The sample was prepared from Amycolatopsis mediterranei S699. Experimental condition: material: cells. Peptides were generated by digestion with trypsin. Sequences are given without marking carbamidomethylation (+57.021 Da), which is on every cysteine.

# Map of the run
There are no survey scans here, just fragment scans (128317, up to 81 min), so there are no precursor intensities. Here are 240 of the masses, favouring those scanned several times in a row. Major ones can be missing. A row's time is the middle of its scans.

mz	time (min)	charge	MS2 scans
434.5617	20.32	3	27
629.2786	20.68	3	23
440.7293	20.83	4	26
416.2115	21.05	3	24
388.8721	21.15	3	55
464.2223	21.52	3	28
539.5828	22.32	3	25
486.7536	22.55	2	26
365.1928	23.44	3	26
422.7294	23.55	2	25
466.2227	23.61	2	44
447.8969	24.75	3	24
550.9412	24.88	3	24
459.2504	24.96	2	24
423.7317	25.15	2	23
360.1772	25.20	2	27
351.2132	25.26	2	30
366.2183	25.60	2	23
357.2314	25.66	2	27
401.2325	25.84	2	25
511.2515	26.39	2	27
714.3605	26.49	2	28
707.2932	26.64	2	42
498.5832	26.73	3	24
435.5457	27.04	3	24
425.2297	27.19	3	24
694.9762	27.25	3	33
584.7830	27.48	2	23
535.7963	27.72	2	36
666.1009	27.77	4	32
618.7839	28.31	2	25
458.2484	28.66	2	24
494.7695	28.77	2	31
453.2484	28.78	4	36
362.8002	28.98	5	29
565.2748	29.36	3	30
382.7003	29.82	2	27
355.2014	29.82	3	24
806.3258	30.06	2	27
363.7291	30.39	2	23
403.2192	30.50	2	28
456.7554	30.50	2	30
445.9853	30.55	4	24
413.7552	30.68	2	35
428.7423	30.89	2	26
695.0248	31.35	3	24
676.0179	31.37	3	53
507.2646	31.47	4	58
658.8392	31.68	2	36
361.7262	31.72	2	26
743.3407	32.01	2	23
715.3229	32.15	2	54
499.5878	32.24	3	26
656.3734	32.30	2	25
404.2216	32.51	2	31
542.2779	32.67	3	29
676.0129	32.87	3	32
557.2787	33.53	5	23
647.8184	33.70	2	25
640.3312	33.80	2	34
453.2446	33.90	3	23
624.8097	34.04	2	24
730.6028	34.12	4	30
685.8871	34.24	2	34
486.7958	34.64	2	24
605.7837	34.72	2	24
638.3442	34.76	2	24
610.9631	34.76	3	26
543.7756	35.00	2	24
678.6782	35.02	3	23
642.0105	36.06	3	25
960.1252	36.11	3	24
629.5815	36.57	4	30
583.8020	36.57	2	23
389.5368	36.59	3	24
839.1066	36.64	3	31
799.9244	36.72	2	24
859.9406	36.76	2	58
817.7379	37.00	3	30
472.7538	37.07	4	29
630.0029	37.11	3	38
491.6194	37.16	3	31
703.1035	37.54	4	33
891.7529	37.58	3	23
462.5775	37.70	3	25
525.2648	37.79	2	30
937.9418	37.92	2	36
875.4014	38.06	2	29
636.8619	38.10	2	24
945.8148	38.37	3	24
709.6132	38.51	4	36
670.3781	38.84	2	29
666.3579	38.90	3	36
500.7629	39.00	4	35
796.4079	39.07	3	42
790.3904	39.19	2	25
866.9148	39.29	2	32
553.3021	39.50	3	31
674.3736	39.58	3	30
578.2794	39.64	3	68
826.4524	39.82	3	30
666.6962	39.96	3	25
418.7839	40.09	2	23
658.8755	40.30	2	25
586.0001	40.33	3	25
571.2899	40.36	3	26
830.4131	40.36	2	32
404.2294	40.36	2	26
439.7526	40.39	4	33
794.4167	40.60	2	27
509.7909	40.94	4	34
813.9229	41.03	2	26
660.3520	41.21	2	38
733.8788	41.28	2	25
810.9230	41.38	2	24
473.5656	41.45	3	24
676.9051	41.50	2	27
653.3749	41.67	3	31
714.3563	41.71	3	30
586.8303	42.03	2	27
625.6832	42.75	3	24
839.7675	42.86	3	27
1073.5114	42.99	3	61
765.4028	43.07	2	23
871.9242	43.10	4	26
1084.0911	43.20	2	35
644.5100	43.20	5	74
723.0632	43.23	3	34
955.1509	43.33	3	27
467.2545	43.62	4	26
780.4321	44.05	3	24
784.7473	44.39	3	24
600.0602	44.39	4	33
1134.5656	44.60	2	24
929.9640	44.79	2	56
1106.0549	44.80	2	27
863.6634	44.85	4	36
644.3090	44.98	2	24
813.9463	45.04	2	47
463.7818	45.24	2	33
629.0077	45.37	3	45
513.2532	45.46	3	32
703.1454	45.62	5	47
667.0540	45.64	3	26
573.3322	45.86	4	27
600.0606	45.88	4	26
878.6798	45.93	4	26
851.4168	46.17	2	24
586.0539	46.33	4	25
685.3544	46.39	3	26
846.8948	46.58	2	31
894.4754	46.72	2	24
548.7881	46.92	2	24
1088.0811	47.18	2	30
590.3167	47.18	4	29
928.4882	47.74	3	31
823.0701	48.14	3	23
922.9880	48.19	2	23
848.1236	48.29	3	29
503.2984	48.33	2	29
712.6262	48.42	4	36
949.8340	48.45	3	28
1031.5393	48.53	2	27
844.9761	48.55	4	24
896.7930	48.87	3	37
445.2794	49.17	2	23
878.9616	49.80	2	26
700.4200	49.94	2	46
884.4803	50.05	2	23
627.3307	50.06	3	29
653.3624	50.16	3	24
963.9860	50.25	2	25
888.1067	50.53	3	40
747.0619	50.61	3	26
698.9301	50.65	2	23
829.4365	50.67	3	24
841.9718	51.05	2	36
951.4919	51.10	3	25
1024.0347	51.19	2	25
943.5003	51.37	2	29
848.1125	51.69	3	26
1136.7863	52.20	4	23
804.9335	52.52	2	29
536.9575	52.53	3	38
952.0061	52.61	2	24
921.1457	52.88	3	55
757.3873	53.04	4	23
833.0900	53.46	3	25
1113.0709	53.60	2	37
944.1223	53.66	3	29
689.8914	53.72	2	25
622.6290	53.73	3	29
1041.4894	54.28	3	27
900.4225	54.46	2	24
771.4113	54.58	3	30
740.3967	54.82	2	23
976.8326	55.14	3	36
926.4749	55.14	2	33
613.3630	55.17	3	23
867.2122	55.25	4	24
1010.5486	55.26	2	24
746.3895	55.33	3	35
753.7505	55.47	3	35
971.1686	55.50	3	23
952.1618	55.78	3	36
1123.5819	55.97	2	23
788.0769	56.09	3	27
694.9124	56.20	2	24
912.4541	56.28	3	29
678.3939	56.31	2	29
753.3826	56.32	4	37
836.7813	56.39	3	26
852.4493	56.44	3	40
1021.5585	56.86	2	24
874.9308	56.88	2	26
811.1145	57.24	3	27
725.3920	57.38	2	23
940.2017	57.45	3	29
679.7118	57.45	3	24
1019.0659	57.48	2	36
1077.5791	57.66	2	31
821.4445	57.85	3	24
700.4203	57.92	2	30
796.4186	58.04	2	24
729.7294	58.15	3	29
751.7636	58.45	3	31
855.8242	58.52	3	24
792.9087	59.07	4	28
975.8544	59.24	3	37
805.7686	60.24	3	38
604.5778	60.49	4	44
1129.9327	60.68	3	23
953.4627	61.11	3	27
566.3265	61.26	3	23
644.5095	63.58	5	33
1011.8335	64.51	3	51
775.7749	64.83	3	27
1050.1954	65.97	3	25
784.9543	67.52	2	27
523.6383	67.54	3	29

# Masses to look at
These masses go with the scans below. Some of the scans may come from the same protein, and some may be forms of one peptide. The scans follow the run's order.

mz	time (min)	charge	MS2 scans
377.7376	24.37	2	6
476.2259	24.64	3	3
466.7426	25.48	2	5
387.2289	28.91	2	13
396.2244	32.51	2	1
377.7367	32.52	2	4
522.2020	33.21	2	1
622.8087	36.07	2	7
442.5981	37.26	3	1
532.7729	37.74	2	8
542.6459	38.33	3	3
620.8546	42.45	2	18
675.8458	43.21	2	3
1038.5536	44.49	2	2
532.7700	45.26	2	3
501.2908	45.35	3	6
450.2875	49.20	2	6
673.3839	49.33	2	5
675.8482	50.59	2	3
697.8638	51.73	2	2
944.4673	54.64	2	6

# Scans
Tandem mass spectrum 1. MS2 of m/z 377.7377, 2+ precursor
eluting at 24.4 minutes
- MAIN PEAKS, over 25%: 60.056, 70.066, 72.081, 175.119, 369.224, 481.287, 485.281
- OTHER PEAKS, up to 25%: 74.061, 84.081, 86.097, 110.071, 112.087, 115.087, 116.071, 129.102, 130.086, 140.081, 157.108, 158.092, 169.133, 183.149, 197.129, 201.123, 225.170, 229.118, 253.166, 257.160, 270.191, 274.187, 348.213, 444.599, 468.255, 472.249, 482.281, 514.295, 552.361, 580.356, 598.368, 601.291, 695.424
Top hit: RLPGGVR
Posterior probability: 0.95
Source protein: Uncharacterized protein (RAM_40810, A0A9R0UD22)
Matched peaks:
ion	m/z
y1 +R	175.119
y2 +V	274.187
y5 +PGG	485.281
y6 +L	598.368
b2 +RL	270.191
b5 +PGG	481.287
b6 +V	580.356
y1-H2O	157.108
y1-NH3	158.092
y2-NH3	257.160
y5-NH3	468.255
b2-NH3	253.166
a6	552.361
parent-NH3^2+	369.224
imm. P	70.066
imm. V	72.081
imm. L/I	86.097
imm. R-NH3	112.087

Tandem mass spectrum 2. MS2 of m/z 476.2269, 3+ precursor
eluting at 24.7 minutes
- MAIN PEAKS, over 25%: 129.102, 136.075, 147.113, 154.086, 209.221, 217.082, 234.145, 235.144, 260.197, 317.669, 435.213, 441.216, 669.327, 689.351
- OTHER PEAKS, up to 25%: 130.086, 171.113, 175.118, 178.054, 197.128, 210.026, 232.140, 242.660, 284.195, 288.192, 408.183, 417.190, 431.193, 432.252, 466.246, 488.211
Top hit: none found

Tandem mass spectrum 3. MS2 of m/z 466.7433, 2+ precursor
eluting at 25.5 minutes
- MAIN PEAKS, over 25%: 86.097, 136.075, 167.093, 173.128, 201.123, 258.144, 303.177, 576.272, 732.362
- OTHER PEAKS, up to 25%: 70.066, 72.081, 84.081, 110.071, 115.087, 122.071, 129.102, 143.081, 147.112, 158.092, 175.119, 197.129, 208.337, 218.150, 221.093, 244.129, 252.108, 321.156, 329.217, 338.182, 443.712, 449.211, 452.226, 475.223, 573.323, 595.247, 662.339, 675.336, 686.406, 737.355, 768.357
Top hit: SLGVTGDQR
Posterior probability: 0.99
Source protein: Long-chain-fatty-acid--CoA ligase (RAM_43160, A0A9R0UDL7)
Matched peaks:
ion	m/z
y1 +R	175.119
y2 +Q	303.177
y4 +GD	475.223
y5 +T	576.272
y6 +V	675.336
y7 +G	732.362
b2 +SL	201.123
b3 +G	258.144
y1-NH3	158.092
a2	173.128
imm. V	72.081
imm. L/I	86.097

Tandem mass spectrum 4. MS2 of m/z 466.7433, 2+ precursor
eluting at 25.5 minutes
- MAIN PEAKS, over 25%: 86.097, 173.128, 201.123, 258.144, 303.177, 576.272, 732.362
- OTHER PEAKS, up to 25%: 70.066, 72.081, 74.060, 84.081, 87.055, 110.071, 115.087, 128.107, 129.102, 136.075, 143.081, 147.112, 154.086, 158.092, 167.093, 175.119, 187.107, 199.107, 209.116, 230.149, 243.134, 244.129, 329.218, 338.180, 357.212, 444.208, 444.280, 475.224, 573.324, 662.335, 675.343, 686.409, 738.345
Same precursor as scan 3 and at about the same time. Recurring here: that scan's b2, b3, y1, y2, y4, y5, y6 and y7.
Top hit: SLGVTGDQR
Posterior probability: 0.99
Source protein: Long-chain-fatty-acid--CoA ligase (RAM_43160, A0A9R0UDL7)
Matched peaks:
ion	m/z
y1 +R	175.119
y2 +Q	303.177
y4 +GD	475.224
y5 +T	576.272
y6 +V	675.343
y7 +G	732.362
b2 +SL	201.123
b3 +G	258.144
b4 +V	357.212
y1-NH3	158.092
a2	173.128
a3	230.149
a4	329.218
imm. V	72.081
imm. T	74.060
imm. L/I	86.097

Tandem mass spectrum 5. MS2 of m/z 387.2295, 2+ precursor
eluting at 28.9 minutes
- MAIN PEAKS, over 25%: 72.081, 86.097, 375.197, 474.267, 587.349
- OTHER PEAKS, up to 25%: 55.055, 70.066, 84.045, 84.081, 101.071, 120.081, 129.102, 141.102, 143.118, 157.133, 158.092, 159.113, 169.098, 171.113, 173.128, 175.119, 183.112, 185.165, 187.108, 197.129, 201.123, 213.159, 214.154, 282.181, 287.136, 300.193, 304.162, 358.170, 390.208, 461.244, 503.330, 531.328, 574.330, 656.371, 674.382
Top hit: VSLVAER
Posterior probability: 0.99
Source protein: Beta sliding clamp (RAM_00010, A0A9R0NQ05)
Matched peaks:
ion	m/z
y1 +R	175.119
y2 +E	304.162
y3 +A	375.197
y4 +V	474.267
y5 +L	587.349
y6 +S	674.382
b2 +VS	187.108
b3 +L	300.193
y1-NH3	158.092
y2-NH3	287.136
y3-NH3	358.170
y6-H2O	656.371
b2-H2O	169.098
b3-H2O	282.181
a2	159.113
int VA-CO	143.118
int VA	171.113
int SL-CO	173.128
int SL-H2O	183.112
int LV-CO	185.165
int SL	201.123
int LV	213.159
imm. V	72.081
imm. E-H2O	84.045
imm. L/I	86.097

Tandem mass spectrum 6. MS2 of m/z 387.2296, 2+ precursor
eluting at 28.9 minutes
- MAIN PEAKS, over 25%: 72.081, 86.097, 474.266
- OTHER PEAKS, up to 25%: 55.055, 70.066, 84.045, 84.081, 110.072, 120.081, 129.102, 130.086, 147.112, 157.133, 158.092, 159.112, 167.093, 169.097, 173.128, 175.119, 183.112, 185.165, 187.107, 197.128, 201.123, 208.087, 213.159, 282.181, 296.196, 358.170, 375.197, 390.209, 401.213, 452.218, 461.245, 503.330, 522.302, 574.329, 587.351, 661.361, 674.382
The same precursor as scan 5 and at about the same time. Shared peaks include scan 5's b2, y1, y3, y4, y5 and y6.
Top hit: VSLVAER
Posterior probability: 0.99
Source protein: Beta sliding clamp (RAM_00010, A0A9R0NQ05)
Matched peaks:
ion	m/z
y1 +R	175.119
y3 +AE	375.197
y4 +V	474.266
y5 +L	587.351
y6 +S	674.382
b2 +VS	187.107
y1-NH3	158.092
y3-NH3	358.170
b2-H2O	169.097
b3-H2O	282.181
a2	159.112
int SL-CO	173.128
int SL-H2O	183.112
int LV-CO	185.165
int SL	201.123
int LV	213.159
imm. V	72.081
imm. E-H2O	84.045
imm. L/I	86.097

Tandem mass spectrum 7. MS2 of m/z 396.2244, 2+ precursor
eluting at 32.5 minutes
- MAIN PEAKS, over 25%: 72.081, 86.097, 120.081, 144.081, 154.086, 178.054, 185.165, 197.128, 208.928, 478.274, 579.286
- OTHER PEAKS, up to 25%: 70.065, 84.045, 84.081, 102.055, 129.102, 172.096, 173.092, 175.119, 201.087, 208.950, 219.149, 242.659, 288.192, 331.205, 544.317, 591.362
Top hit: AEIFVGR
Posterior probability: 0.95
Source protein: SARP family transcriptional regulator fused with ATPase domain (RAM_41710, A0A9R0UD83)
Matched peaks:
ion	m/z
y1 +R	175.119
y3 +VG	331.205
y4 +F	478.274
y5 +I	591.362
b2 +AE	201.087
a2	173.092
imm. V	72.081
imm. E-H2O	84.045
imm. L/I	86.097
imm. E	102.055
imm. F	120.081

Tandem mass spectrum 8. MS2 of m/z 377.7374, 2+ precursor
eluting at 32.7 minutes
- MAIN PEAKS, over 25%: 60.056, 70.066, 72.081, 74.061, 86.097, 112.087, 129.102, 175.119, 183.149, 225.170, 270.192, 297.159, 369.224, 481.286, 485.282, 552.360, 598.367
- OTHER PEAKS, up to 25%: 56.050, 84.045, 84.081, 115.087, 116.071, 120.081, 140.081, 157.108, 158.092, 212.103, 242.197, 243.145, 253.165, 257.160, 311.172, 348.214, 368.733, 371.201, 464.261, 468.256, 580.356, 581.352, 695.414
Same precursor as scan 1, but 8 min later. The peaks in common include scan 1's b2, b5, b6, y1, y5 and y6.
Top hit: RLPGGVR
Posterior probability: 0.98
Source protein: Uncharacterized protein (RAM_40810, A0A9R0UD22)
Matched peaks:
ion	m/z
y1 +R	175.119
y5	485.282
y5^2+	243.145
y6 +L	598.367
b2 +RL	270.192
b5 +PGG	481.286
b6 +V	580.356
y1-H2O	157.108
y1-NH3	158.092
y2-NH3	257.160
y4-NH3	371.201
y5-NH3	468.256
b2-NH3	253.165
b5-NH3	464.261
a2	242.197
a6	552.360
parent-H2O^2+	368.733
parent-NH3^2+	369.224
int PGG	212.103
int PGGV	311.172
imm. P	70.066
imm. V	72.081
imm. L/I	86.097
imm. R-NH3	112.087

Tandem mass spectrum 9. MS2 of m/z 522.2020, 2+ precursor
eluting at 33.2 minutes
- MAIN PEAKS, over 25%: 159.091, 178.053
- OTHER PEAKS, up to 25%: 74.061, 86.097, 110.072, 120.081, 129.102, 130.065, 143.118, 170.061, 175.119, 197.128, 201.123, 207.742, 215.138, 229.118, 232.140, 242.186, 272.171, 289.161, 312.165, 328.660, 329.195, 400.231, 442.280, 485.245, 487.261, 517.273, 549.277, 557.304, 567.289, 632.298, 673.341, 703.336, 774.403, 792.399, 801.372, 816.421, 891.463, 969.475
Top hit: unidentified
A peptide near this m/z would explain some peaks: TVHGTAPAGVWSAPGR [z=3] - y1 175.119, b2 201.123, y2 232.140, y3 329.195, y4 400.231, y5 487.261, b6 567.289, y6 673.341, b9 792.399, b10 891.463

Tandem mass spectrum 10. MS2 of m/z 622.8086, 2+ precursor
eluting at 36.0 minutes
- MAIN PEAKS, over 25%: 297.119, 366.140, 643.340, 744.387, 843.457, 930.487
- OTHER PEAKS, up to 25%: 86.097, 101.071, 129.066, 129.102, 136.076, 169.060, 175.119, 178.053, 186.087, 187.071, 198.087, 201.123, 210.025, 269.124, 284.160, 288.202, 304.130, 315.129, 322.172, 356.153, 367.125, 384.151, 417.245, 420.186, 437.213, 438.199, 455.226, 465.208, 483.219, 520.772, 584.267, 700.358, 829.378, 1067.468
Top hit: EGQSVTPEELR
Posterior probability: 0.99
Source protein: Long-chain-fatty-acid--CoA ligase (RAM_43160, A0A9R0UDL7)
Matched peaks:
ion	m/z
y1 +R	175.119
y2 +L	288.202
y3 +E	417.245
y5 +PE	643.340
y5^2+	322.172
y6 +T	744.387
y7 +V	843.457
y8 +S	930.487
b2 +EG	187.071
b3 +Q	315.129
y9-H2O^2+	520.772
b2-H2O	169.060
b3-H2O	297.119
b4-H2O	384.151
b5-H2O	483.219
b6-H2O	584.267
int GQ	186.087
int VT	201.123
imm. L/I	86.097
imm. Q	101.071

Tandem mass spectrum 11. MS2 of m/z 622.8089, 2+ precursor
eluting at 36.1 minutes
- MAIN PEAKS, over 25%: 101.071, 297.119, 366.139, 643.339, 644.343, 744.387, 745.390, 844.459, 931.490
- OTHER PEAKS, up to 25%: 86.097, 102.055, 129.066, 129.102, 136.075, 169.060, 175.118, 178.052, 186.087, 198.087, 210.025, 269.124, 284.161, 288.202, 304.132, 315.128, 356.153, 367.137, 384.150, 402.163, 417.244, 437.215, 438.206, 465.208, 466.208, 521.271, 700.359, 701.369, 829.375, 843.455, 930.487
Same precursor as scan 10 and at about the same time. Recurring here: that scan's b3, y1, y2, y3, y5, y6, y7 and y8.
Top hit: EGQSVTPEELR
Posterior probability: 0.99
Source protein: Long-chain-fatty-acid--CoA ligase (RAM_43160, A0A9R0UDL7)
Matched peaks:
ion	m/z
y1 +R	175.118
y2 +L	288.202
y3 +E	417.244
y5 +PE	643.339
y6 +T	744.387
y7 +V	843.455
y8 +S	930.487
b3 +EGQ	315.128
b4 +S	402.163
b2-H2O	169.060
b3-H2O	297.119
b4-H2O	384.150
a1	102.055
imm. L/I	86.097
imm. Q	101.071

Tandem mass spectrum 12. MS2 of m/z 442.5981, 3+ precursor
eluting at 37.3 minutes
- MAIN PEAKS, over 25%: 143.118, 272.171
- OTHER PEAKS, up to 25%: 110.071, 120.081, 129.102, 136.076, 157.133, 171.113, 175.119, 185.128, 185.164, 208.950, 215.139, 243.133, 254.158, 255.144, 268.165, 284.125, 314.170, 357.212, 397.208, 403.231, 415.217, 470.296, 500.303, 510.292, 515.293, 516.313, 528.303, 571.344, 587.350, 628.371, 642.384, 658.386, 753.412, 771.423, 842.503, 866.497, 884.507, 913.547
Top hit: AVIEATLIKDPR
Posterior probability: 0.99
Source protein: non-specific serine/threonine protein kinase (RAM_00260, A0A9R0NQ36)
Matched peaks:
ion	m/z
y1 +R	175.119
y2 +P	272.171
y4 +KD	515.293
y5 +I	628.371
y7 +TL	842.503
y8 +A	913.547
b2 +AV	171.113
b9^2+	470.296
y2-H2O	254.158
y2-NH3	255.144
a2	143.118
int TL	215.139
int IE	243.133
int IEA	314.170
int IKD	357.212
int IEAT	415.217

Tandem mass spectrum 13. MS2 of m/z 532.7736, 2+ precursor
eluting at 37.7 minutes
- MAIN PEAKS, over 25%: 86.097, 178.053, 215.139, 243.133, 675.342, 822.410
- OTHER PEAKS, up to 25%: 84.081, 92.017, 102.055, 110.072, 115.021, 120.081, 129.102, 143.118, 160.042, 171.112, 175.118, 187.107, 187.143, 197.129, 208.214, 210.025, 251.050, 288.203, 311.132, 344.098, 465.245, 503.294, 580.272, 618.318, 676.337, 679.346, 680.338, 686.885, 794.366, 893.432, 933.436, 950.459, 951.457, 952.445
Top hit: LEFGDNTLR
Posterior probability: 0.99
Source protein: Beta sliding clamp (RAM_00010, A0A9R0NQ05)
Matched peaks:
ion	m/z
y1 +R	175.118
y2 +L	288.203
y4 +NT	503.294
y5 +D	618.318
y6 +G	675.342
y7 +F	822.410
y8 +E	951.457
b2 +LE	243.133
y8-H2O	933.436
a2	215.139
imm. L/I	86.097
imm. E	102.055
imm. F	120.081
Likely co-fragmented peptide: LGVDVDNGFK [z=2] - b2 171.112, y4 465.245, y5 580.272, y7 794.366, y8 893.432, y9 950.459

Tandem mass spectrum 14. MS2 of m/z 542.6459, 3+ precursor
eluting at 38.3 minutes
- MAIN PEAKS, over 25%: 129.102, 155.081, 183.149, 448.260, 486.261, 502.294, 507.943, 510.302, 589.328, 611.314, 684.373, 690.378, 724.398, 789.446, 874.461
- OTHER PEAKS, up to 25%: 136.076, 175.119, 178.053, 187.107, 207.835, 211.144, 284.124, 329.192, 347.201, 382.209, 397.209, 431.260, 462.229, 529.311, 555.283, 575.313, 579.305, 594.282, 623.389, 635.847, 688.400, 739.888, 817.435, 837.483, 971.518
Top hit: DVKPGNILVTSAGQVK
Posterior probability: 0.90
Source protein: non-specific serine/threonine protein kinase (RAM_00260, A0A9R0NQ36)
Matched peaks:
ion	m/z
y4	431.260
y5 +A	502.294
y6 +S	589.328
y7 +T	690.378
y8 +V	789.446
b6	611.314
b7 +I	724.398
b8 +L	837.483
y1-H2O	129.102
b6-NH3	594.282
b10-H2O^2+	510.302
a2	187.107
int PGNI	382.209
Likely co-fragmented peptide: IPGELLDTAR [z=2] - y1 175.119, b2 211.144, y3 347.201, b4 397.209, y4 462.229, y5 575.313, y6 688.400, y7 817.435, y8 874.461, y9 971.518

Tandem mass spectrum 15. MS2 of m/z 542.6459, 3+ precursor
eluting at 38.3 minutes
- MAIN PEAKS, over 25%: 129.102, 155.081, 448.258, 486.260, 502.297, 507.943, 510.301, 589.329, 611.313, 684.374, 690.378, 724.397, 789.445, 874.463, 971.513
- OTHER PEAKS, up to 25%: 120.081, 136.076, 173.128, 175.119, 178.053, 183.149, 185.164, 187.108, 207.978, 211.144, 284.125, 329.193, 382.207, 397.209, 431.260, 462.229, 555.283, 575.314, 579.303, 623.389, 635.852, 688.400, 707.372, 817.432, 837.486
The same precursor as scan 14 and at about the same time. Recurring here: scan 14's b6, b7, b8, y4, y5, y6, y7 and y8.
Top hit: DVKPGNILVTSAGQVK
Posterior probability: 0.90
Source protein: non-specific serine/threonine protein kinase (RAM_00260, A0A9R0NQ36)
Matched peaks:
ion	m/z
y4	431.260
y5 +A	502.297
y6 +S	589.329
y7 +T	690.378
y8 +V	789.445
b6	611.313
b7 +I	724.397
b8 +L	837.486
y1-H2O	129.102
b7-NH3	707.372
b10-H2O^2+	510.301
a2	187.108
int PGNI	382.207
Likely co-fragmented peptide: IPGELLDTAR [z=2] - y1 175.119, b2 211.144, b4 397.209, y4 462.229, y5 575.314, y6 688.400, y8 874.463, y9 971.513

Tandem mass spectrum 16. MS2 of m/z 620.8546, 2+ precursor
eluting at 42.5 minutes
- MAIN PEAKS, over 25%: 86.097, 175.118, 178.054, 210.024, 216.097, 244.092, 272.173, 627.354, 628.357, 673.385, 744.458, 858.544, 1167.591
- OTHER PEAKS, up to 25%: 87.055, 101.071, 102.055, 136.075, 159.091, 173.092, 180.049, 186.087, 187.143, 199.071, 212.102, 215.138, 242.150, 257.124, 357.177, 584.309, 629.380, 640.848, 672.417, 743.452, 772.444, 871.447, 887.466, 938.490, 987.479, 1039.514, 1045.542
Top hit: TAAKPSAPAVTAR
Posterior probability: 0.55
Runners-up: something unlisted (confidence 0.45)
Source protein: Sugar ABC transporter permease (RAM_22965, A0A9R0NYP0), if the peptide is right
Matched peaks:
ion	m/z
y1 +R	175.118
y8	772.444
b2 +TA	173.092
b7	627.354

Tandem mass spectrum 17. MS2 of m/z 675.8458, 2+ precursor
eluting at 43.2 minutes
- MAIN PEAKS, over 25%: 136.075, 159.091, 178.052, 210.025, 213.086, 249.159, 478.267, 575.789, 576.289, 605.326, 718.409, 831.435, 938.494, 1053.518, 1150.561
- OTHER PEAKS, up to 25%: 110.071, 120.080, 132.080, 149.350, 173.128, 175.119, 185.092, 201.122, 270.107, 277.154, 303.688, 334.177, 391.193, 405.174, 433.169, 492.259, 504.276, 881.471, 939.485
Top hit: ISPDGYLTLTDR
Posterior probability: 0.99
Source protein: Long-chain-fatty-acid--CoA ligase (RAM_43160, A0A9R0UDL7)
Matched peaks:
ion	m/z
y1 +R	175.119
y3 +TD	391.193
y4 +L	504.276
y5 +T	605.326
y6 +L	718.409
y7 +Y	881.471
y8 +G	938.494
y9 +D	1053.518
y10^2+ +P	575.789
b2 +IS	201.122
a2	173.128
int SP	185.092
int PD	213.086
int YL-CO	249.159
int PDG	270.107
int YL	277.154
int GYL	334.177
int PDGY	433.169
imm. Y	136.075
y10^2+ M+1	576.289

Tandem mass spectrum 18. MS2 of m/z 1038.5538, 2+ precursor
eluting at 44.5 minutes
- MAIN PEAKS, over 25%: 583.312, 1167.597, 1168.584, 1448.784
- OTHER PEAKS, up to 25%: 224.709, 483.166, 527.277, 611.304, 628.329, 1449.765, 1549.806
Top hit: ALENVTPAIPLDSATPAGGGPK
Posterior probability: 0.60
Runners-up: something unlisted (confidence 0.40)
Source protein: NADH-quinone oxidoreductase subunit J (RAM_02710, A0A9R0NR04), if the peptide is right
Matched peaks:
ion	m/z
y7	583.312
y13	1167.597
y16 +PAI	1448.784
y17 +T	1549.806
b5	527.277
b6 +T	628.329
b6-NH3	611.304

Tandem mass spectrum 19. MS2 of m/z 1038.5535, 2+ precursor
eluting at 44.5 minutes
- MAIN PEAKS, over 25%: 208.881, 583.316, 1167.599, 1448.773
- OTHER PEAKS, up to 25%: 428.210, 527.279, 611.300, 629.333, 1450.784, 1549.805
Top hit: ALENVTPAIPLDSATPAGGGPK
Posterior probability: 0.60
Runners-up: something unlisted (confidence 0.40)
Source protein: NADH-quinone oxidoreductase subunit J (RAM_02710, A0A9R0NR04), if the peptide is right
Matched peaks:
ion	m/z
y7	583.316
y13	1167.599
y16 +PAI	1448.773
y17 +T	1549.805
b4	428.210
b5 +V	527.279
b6-NH3	611.300

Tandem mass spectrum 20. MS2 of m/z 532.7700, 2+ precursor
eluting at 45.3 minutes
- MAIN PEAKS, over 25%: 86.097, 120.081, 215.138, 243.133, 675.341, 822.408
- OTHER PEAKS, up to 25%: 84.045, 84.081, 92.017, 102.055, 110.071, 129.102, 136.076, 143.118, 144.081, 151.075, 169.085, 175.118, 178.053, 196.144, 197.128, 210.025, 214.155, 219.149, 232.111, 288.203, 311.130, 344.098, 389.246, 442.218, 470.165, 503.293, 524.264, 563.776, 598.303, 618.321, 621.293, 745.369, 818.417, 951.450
Same precursor as scan 13, but 8 min later. Recurring here: scan 13's b2, y1, y2, y4, y5, y6, y7 and y8.
Top hit: LEFGDNTLR
Posterior probability: 0.99
Source protein: Beta sliding clamp (RAM_00010, A0A9R0NQ05)
Matched peaks:
ion	m/z
y1 +R	175.118
y2 +L	288.203
y3 +T	389.246
y4 +N	503.293
y5 +D	618.321
y6 +G	675.341
y7 +F	822.408
y8 +E	951.450
b2 +LE	243.133
a2	215.138
imm. E-H2O	84.045
imm. L/I	86.097
imm. E	102.055
imm. F	120.081

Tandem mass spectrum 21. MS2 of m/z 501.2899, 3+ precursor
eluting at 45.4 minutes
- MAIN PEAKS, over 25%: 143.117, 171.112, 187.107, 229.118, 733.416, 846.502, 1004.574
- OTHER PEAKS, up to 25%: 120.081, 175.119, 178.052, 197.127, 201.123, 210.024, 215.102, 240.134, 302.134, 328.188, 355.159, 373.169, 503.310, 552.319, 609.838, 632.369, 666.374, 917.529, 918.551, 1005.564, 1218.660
Top hit: AVIDVSALTESIKR
Posterior probability: 0.99
Source protein: Beta sliding clamp (RAM_00010, A0A9R0NQ05)
Matched peaks:
ion	m/z
y1 +R	175.119
y5	632.369
y6 +T	733.416
y7 +L	846.502
y8 +A	917.529
y9 +S	1004.574
y10^2+ +V	552.319
y11 +D	1218.660
y11^2+	609.838
y12^2+ +I	666.374
b2 +AV	171.112
a2	143.117
int VS	187.107
int SI	201.123
int DV	215.102
int ID	229.118
int DVS	302.134
int DVSA	373.169

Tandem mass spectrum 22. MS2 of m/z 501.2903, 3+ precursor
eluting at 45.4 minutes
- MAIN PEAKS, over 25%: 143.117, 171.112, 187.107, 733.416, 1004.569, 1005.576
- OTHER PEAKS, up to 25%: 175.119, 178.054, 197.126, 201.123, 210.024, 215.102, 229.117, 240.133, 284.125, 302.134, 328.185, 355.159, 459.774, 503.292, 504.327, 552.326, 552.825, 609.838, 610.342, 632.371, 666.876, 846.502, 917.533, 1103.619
The same precursor as scan 21 and at about the same time. Recurring here: scan 21's y1, y5, y6, y7, y8, y9, y10^2+ and y11^2+.
Top hit: AVIDVSALTESIKR
Posterior probability: 0.99
Source protein: Beta sliding clamp (RAM_00010, A0A9R0NQ05)
Matched peaks:
ion	m/z
y1 +R	175.119
y5	632.371
y6 +T	733.416
y7 +L	846.502
y8 +A	917.533
y9 +S	1004.569
y10^2+ +V	552.326
y11^2+ +D	609.838
b2 +AV	171.112
a2	143.117
int VS	187.107
int SI	201.123
int DV	215.102
int ID	229.117
int DVS-H2O	284.125
int DVS	302.134
int VID	328.185

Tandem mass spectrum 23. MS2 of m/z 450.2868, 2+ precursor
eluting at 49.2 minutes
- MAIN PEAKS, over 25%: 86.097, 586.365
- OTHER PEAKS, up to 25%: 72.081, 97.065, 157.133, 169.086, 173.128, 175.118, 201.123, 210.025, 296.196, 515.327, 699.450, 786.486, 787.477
Top hit: LSLANLLR
Posterior probability: 0.99
Source protein: Long-chain-fatty-acid--CoA ligase (RAM_43160, A0A9R0UDL7)
Matched peaks:
ion	m/z
y1 +R	175.118
y4 +NLL	515.327
y5 +A	586.365
y6 +L	699.450
y7 +S	786.486
b2 +LS	201.123
b3-H2O	296.196
a2	173.128
imm. L/I	86.097

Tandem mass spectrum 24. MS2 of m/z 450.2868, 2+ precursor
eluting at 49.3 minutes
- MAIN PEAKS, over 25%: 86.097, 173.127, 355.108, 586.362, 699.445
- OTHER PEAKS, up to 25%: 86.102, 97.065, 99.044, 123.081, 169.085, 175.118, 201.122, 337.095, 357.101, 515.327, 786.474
Same precursor as scan 23 and at about the same time. The peaks in common include that scan's b2, y1, y4, y5, y6 and y7.
Top hit: LSLANLLR
Posterior probability: 0.99
Source protein: Long-chain-fatty-acid--CoA ligase (RAM_43160, A0A9R0UDL7)
Matched peaks:
ion	m/z
y1 +R	175.118
y4 +NLL	515.327
y5 +A	586.362
y6 +L	699.445
y7 +S	786.474
b2 +LS	201.122
a2	173.127
imm. L/I	86.097

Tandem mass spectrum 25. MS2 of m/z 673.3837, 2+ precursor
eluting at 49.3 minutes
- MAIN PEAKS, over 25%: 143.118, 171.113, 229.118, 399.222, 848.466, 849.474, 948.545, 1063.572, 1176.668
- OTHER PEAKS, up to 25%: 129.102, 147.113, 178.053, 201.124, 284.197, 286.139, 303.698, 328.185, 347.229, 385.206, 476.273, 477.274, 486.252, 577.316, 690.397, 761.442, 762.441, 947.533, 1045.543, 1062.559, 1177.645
Against scan 21, this peptide measures about 156.10 Da lighter. Recurring here: that scan's b2. Shifted by that mass: that scan's y5 to 476.273 (y4 here), y6 to 577.316 (y5 here), y7 to 690.397 (y6 here), y8 to 761.442 (y7 here), y9 to 848.466 (y8 here).
Top hit: AVIDVSALTESIK
Posterior probability: 0.99
Source protein: Beta sliding clamp (RAM_00010, A0A9R0NQ05)
Matched peaks:
ion	m/z
y1 +K	147.113
y3 +SI	347.229
y4 +E	476.273
y5 +T	577.316
y6 +L	690.397
y7 +A	761.442
y8 +S	848.466
y9 +V	947.533
y10 +D	1062.559
b2 +AV	171.113
b3 +I	284.197
b4 +D	399.222
y1-H2O	129.102
y10-NH3	1045.543
a2	143.118
int SI	201.124
int ID	229.118
int VID	328.185

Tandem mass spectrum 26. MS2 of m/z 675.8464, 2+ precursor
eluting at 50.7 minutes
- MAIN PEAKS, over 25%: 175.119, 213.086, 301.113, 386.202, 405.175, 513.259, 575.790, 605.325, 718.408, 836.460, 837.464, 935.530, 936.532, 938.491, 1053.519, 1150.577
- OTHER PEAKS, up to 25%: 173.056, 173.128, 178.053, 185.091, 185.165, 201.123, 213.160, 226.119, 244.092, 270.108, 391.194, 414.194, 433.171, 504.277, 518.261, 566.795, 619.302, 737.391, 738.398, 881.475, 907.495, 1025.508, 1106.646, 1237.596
Same precursor as scan 17, but 8 min later. Shared peaks include that scan's y3, y4, y5, y6, y7, y8, y9 and y10^2+.
Top hit: ISPDGYLTLTDR
Posterior probability: 0.99
Source protein: Long-chain-fatty-acid--CoA ligase (RAM_43160, A0A9R0UDL7)
Matched peaks:
ion	m/z
y1 +R	175.119
y3 +TD	391.194
y4 +L	504.277
y5 +T	605.325
y6 +L	718.408
y7 +Y	881.475
y8 +G	938.491
y9 +D	1053.519
y10 +P	1150.577
y10^2+	575.790
y11 +S	1237.596
y11^2+	619.302
b2 +IS	201.123
y9-H2O^2+	518.261
a2	173.128
int DG	173.056
int SP	185.091
int PD	213.086
int PDG	270.108
int PDGY	433.171

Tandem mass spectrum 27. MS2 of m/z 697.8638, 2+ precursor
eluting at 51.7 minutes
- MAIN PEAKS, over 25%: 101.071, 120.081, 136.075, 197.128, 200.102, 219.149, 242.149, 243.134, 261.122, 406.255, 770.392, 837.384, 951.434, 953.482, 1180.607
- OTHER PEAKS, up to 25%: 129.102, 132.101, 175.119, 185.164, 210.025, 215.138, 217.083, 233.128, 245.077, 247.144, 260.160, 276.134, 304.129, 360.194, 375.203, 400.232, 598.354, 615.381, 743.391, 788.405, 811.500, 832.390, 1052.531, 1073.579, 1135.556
Top hit: ASYSEGKLDIAQL
Posterior probability: 0.90
Source protein: Long-chain-fatty-acid--CoA ligase (RAM_43160, A0A9R0UDL7)
Matched peaks:
ion	m/z
y1 +L	132.101
y2 +Q	260.160
y10	1073.579
b9	951.434
b11 +IA	1135.556
y2-H2O	242.149
y2-NH3	243.134
b3-H2O	304.129
imm. Q	101.071
imm. Y	136.075

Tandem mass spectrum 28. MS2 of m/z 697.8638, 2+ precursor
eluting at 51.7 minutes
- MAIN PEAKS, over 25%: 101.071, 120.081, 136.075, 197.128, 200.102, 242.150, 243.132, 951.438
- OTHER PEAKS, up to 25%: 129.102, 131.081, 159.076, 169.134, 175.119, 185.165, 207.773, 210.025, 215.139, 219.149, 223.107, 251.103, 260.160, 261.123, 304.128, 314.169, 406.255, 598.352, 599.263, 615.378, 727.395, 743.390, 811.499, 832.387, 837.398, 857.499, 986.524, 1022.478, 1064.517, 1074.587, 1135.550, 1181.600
The same precursor as scan 27 and at about the same time. Shared peaks include scan 27's b9, b11 and y2.
Top hit: ASYSEGKLDIAQL
Posterior probability: 0.90
Source protein: Long-chain-fatty-acid--CoA ligase (RAM_43160, A0A9R0UDL7)
Matched peaks:
ion	m/z
y2 +QL	260.160
y8	857.499
b2 +AS	159.076
b9	951.438
b10 +I	1064.517
b11 +A	1135.550
y2-H2O	242.150
y2-NH3	243.132
y3-NH3	314.169
b3-H2O	304.128
a2	131.081
imm. Q	101.071
imm. Y	136.075

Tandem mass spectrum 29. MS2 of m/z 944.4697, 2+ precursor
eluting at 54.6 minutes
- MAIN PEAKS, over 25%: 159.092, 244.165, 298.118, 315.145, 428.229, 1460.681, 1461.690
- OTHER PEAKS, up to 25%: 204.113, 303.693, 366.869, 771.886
Top hit: WQLPENWTFVDEVPK
Posterior probability: 0.60
Runners-up: something unlisted (confidence 0.40)
Source protein: Long-chain-fatty-acid--CoA ligase (RAM_43160, A0A9R0UDL7), if the peptide is right
Matched peaks:
ion	m/z
y2 +PK	244.165
y12	1460.681
b2 +WQ	315.145
b3 +L	428.229
b2-NH3	298.118
imm. W	159.092
y12 M+1	1461.690

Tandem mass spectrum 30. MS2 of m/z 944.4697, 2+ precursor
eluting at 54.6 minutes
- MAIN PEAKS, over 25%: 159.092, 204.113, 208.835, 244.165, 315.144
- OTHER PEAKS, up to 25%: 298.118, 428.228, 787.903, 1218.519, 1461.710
Top hit: WQLPENWTFVDEVPK
Posterior probability: 0.60
Runners-up: something unlisted (confidence 0.40)
Source protein: Long-chain-fatty-acid--CoA ligase (RAM_43160, A0A9R0UDL7), if the peptide is right
Matched peaks:
ion	m/z
y2 +PK	244.165
b2 +WQ	315.144
b3 +L	428.228
b2-NH3	298.118
imm. W	159.092

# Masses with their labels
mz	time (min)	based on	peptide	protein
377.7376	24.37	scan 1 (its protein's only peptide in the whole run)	RLPGGVR	Uncharacterized protein (A0A9R0UD22) (rests on one peptide)
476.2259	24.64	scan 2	not assigned	-
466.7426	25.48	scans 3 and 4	SLGVTGDQR	Long-chain-fatty-acid--CoA ligase (A0A9R0UDL7)
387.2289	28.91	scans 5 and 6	VSLVAER	Beta sliding clamp (A0A9R0NQ05)
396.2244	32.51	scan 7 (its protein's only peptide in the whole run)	AEIFVGR	SARP family transcriptional regulator fused with ATPase domain (A0A9R0UD83) (rests on one peptide)
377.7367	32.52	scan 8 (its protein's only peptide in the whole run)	RLPGGVR	Uncharacterized protein (A0A9R0UD22) (rests on one peptide)
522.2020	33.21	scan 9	not assigned	-
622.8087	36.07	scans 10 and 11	EGQSVTPEELR	Long-chain-fatty-acid--CoA ligase (A0A9R0UDL7)
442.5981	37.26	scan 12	AVIEATLIKDPR	non-specific serine/threonine protein kinase (A0A9R0NQ36)
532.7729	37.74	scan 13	LEFGDNTLR	Beta sliding clamp (A0A9R0NQ05)
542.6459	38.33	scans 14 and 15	DVKPGNILVTSAGQVK	non-specific serine/threonine protein kinase (A0A9R0NQ36)
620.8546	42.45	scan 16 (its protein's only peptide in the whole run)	TAAKPSAPAVTAR (uncertain)	Sugar ABC transporter permease (A0A9R0NYP0), if the peptide is right (rests on one peptide)
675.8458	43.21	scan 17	ISPDGYLTLTDR	Long-chain-fatty-acid--CoA ligase (A0A9R0UDL7)
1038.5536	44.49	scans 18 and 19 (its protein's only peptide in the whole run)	ALENVTPAIPLDSATPAGGGPK (uncertain)	NADH-quinone oxidoreductase subunit J (A0A9R0NR04), if the peptide is right (rests on one peptide)
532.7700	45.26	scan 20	LEFGDNTLR	Beta sliding clamp (A0A9R0NQ05)
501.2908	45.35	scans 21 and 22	AVIDVSALTESIKR	Beta sliding clamp (A0A9R0NQ05)
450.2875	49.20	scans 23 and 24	LSLANLLR	Long-chain-fatty-acid--CoA ligase (A0A9R0UDL7)
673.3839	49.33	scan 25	AVIDVSALTESIK	Beta sliding clamp (A0A9R0NQ05)
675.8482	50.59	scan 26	ISPDGYLTLTDR	Long-chain-fatty-acid--CoA ligase (A0A9R0UDL7)
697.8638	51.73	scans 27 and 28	ASYSEGKLDIAQL	Long-chain-fatty-acid--CoA ligase (A0A9R0UDL7)
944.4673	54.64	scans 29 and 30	WQLPENWTFVDEVPK (uncertain)	Long-chain-fatty-acid--CoA ligase (A0A9R0UDL7), if the peptide is right

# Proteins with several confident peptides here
- Scans 3, 4, 10, 11, 17, 23, 24, 26, 27 and 28: 5 peptides of Long-chain-fatty-acid--CoA ligase (RAM_43160, A0A9R0UDL7). These scans cover residues 10-17, 57-65, 420-431, 483-493 and 530-542 of its 542 residues. Scans 29 and 30 may belong here too.
- Scans 5, 6, 13, 20, 21, 22 and 25: 4 peptides of Beta sliding clamp (RAM_00010, A0A9R0NQ05). These scans cover residues 261-281 and 287-295 of its 377 residues.
- Scans 12, 14 and 15: 2 peptides of non-specific serine/threonine protein kinase (RAM_00260, A0A9R0NQ36). These scans cover residues 140-155 and 246-257 of its 448 residues.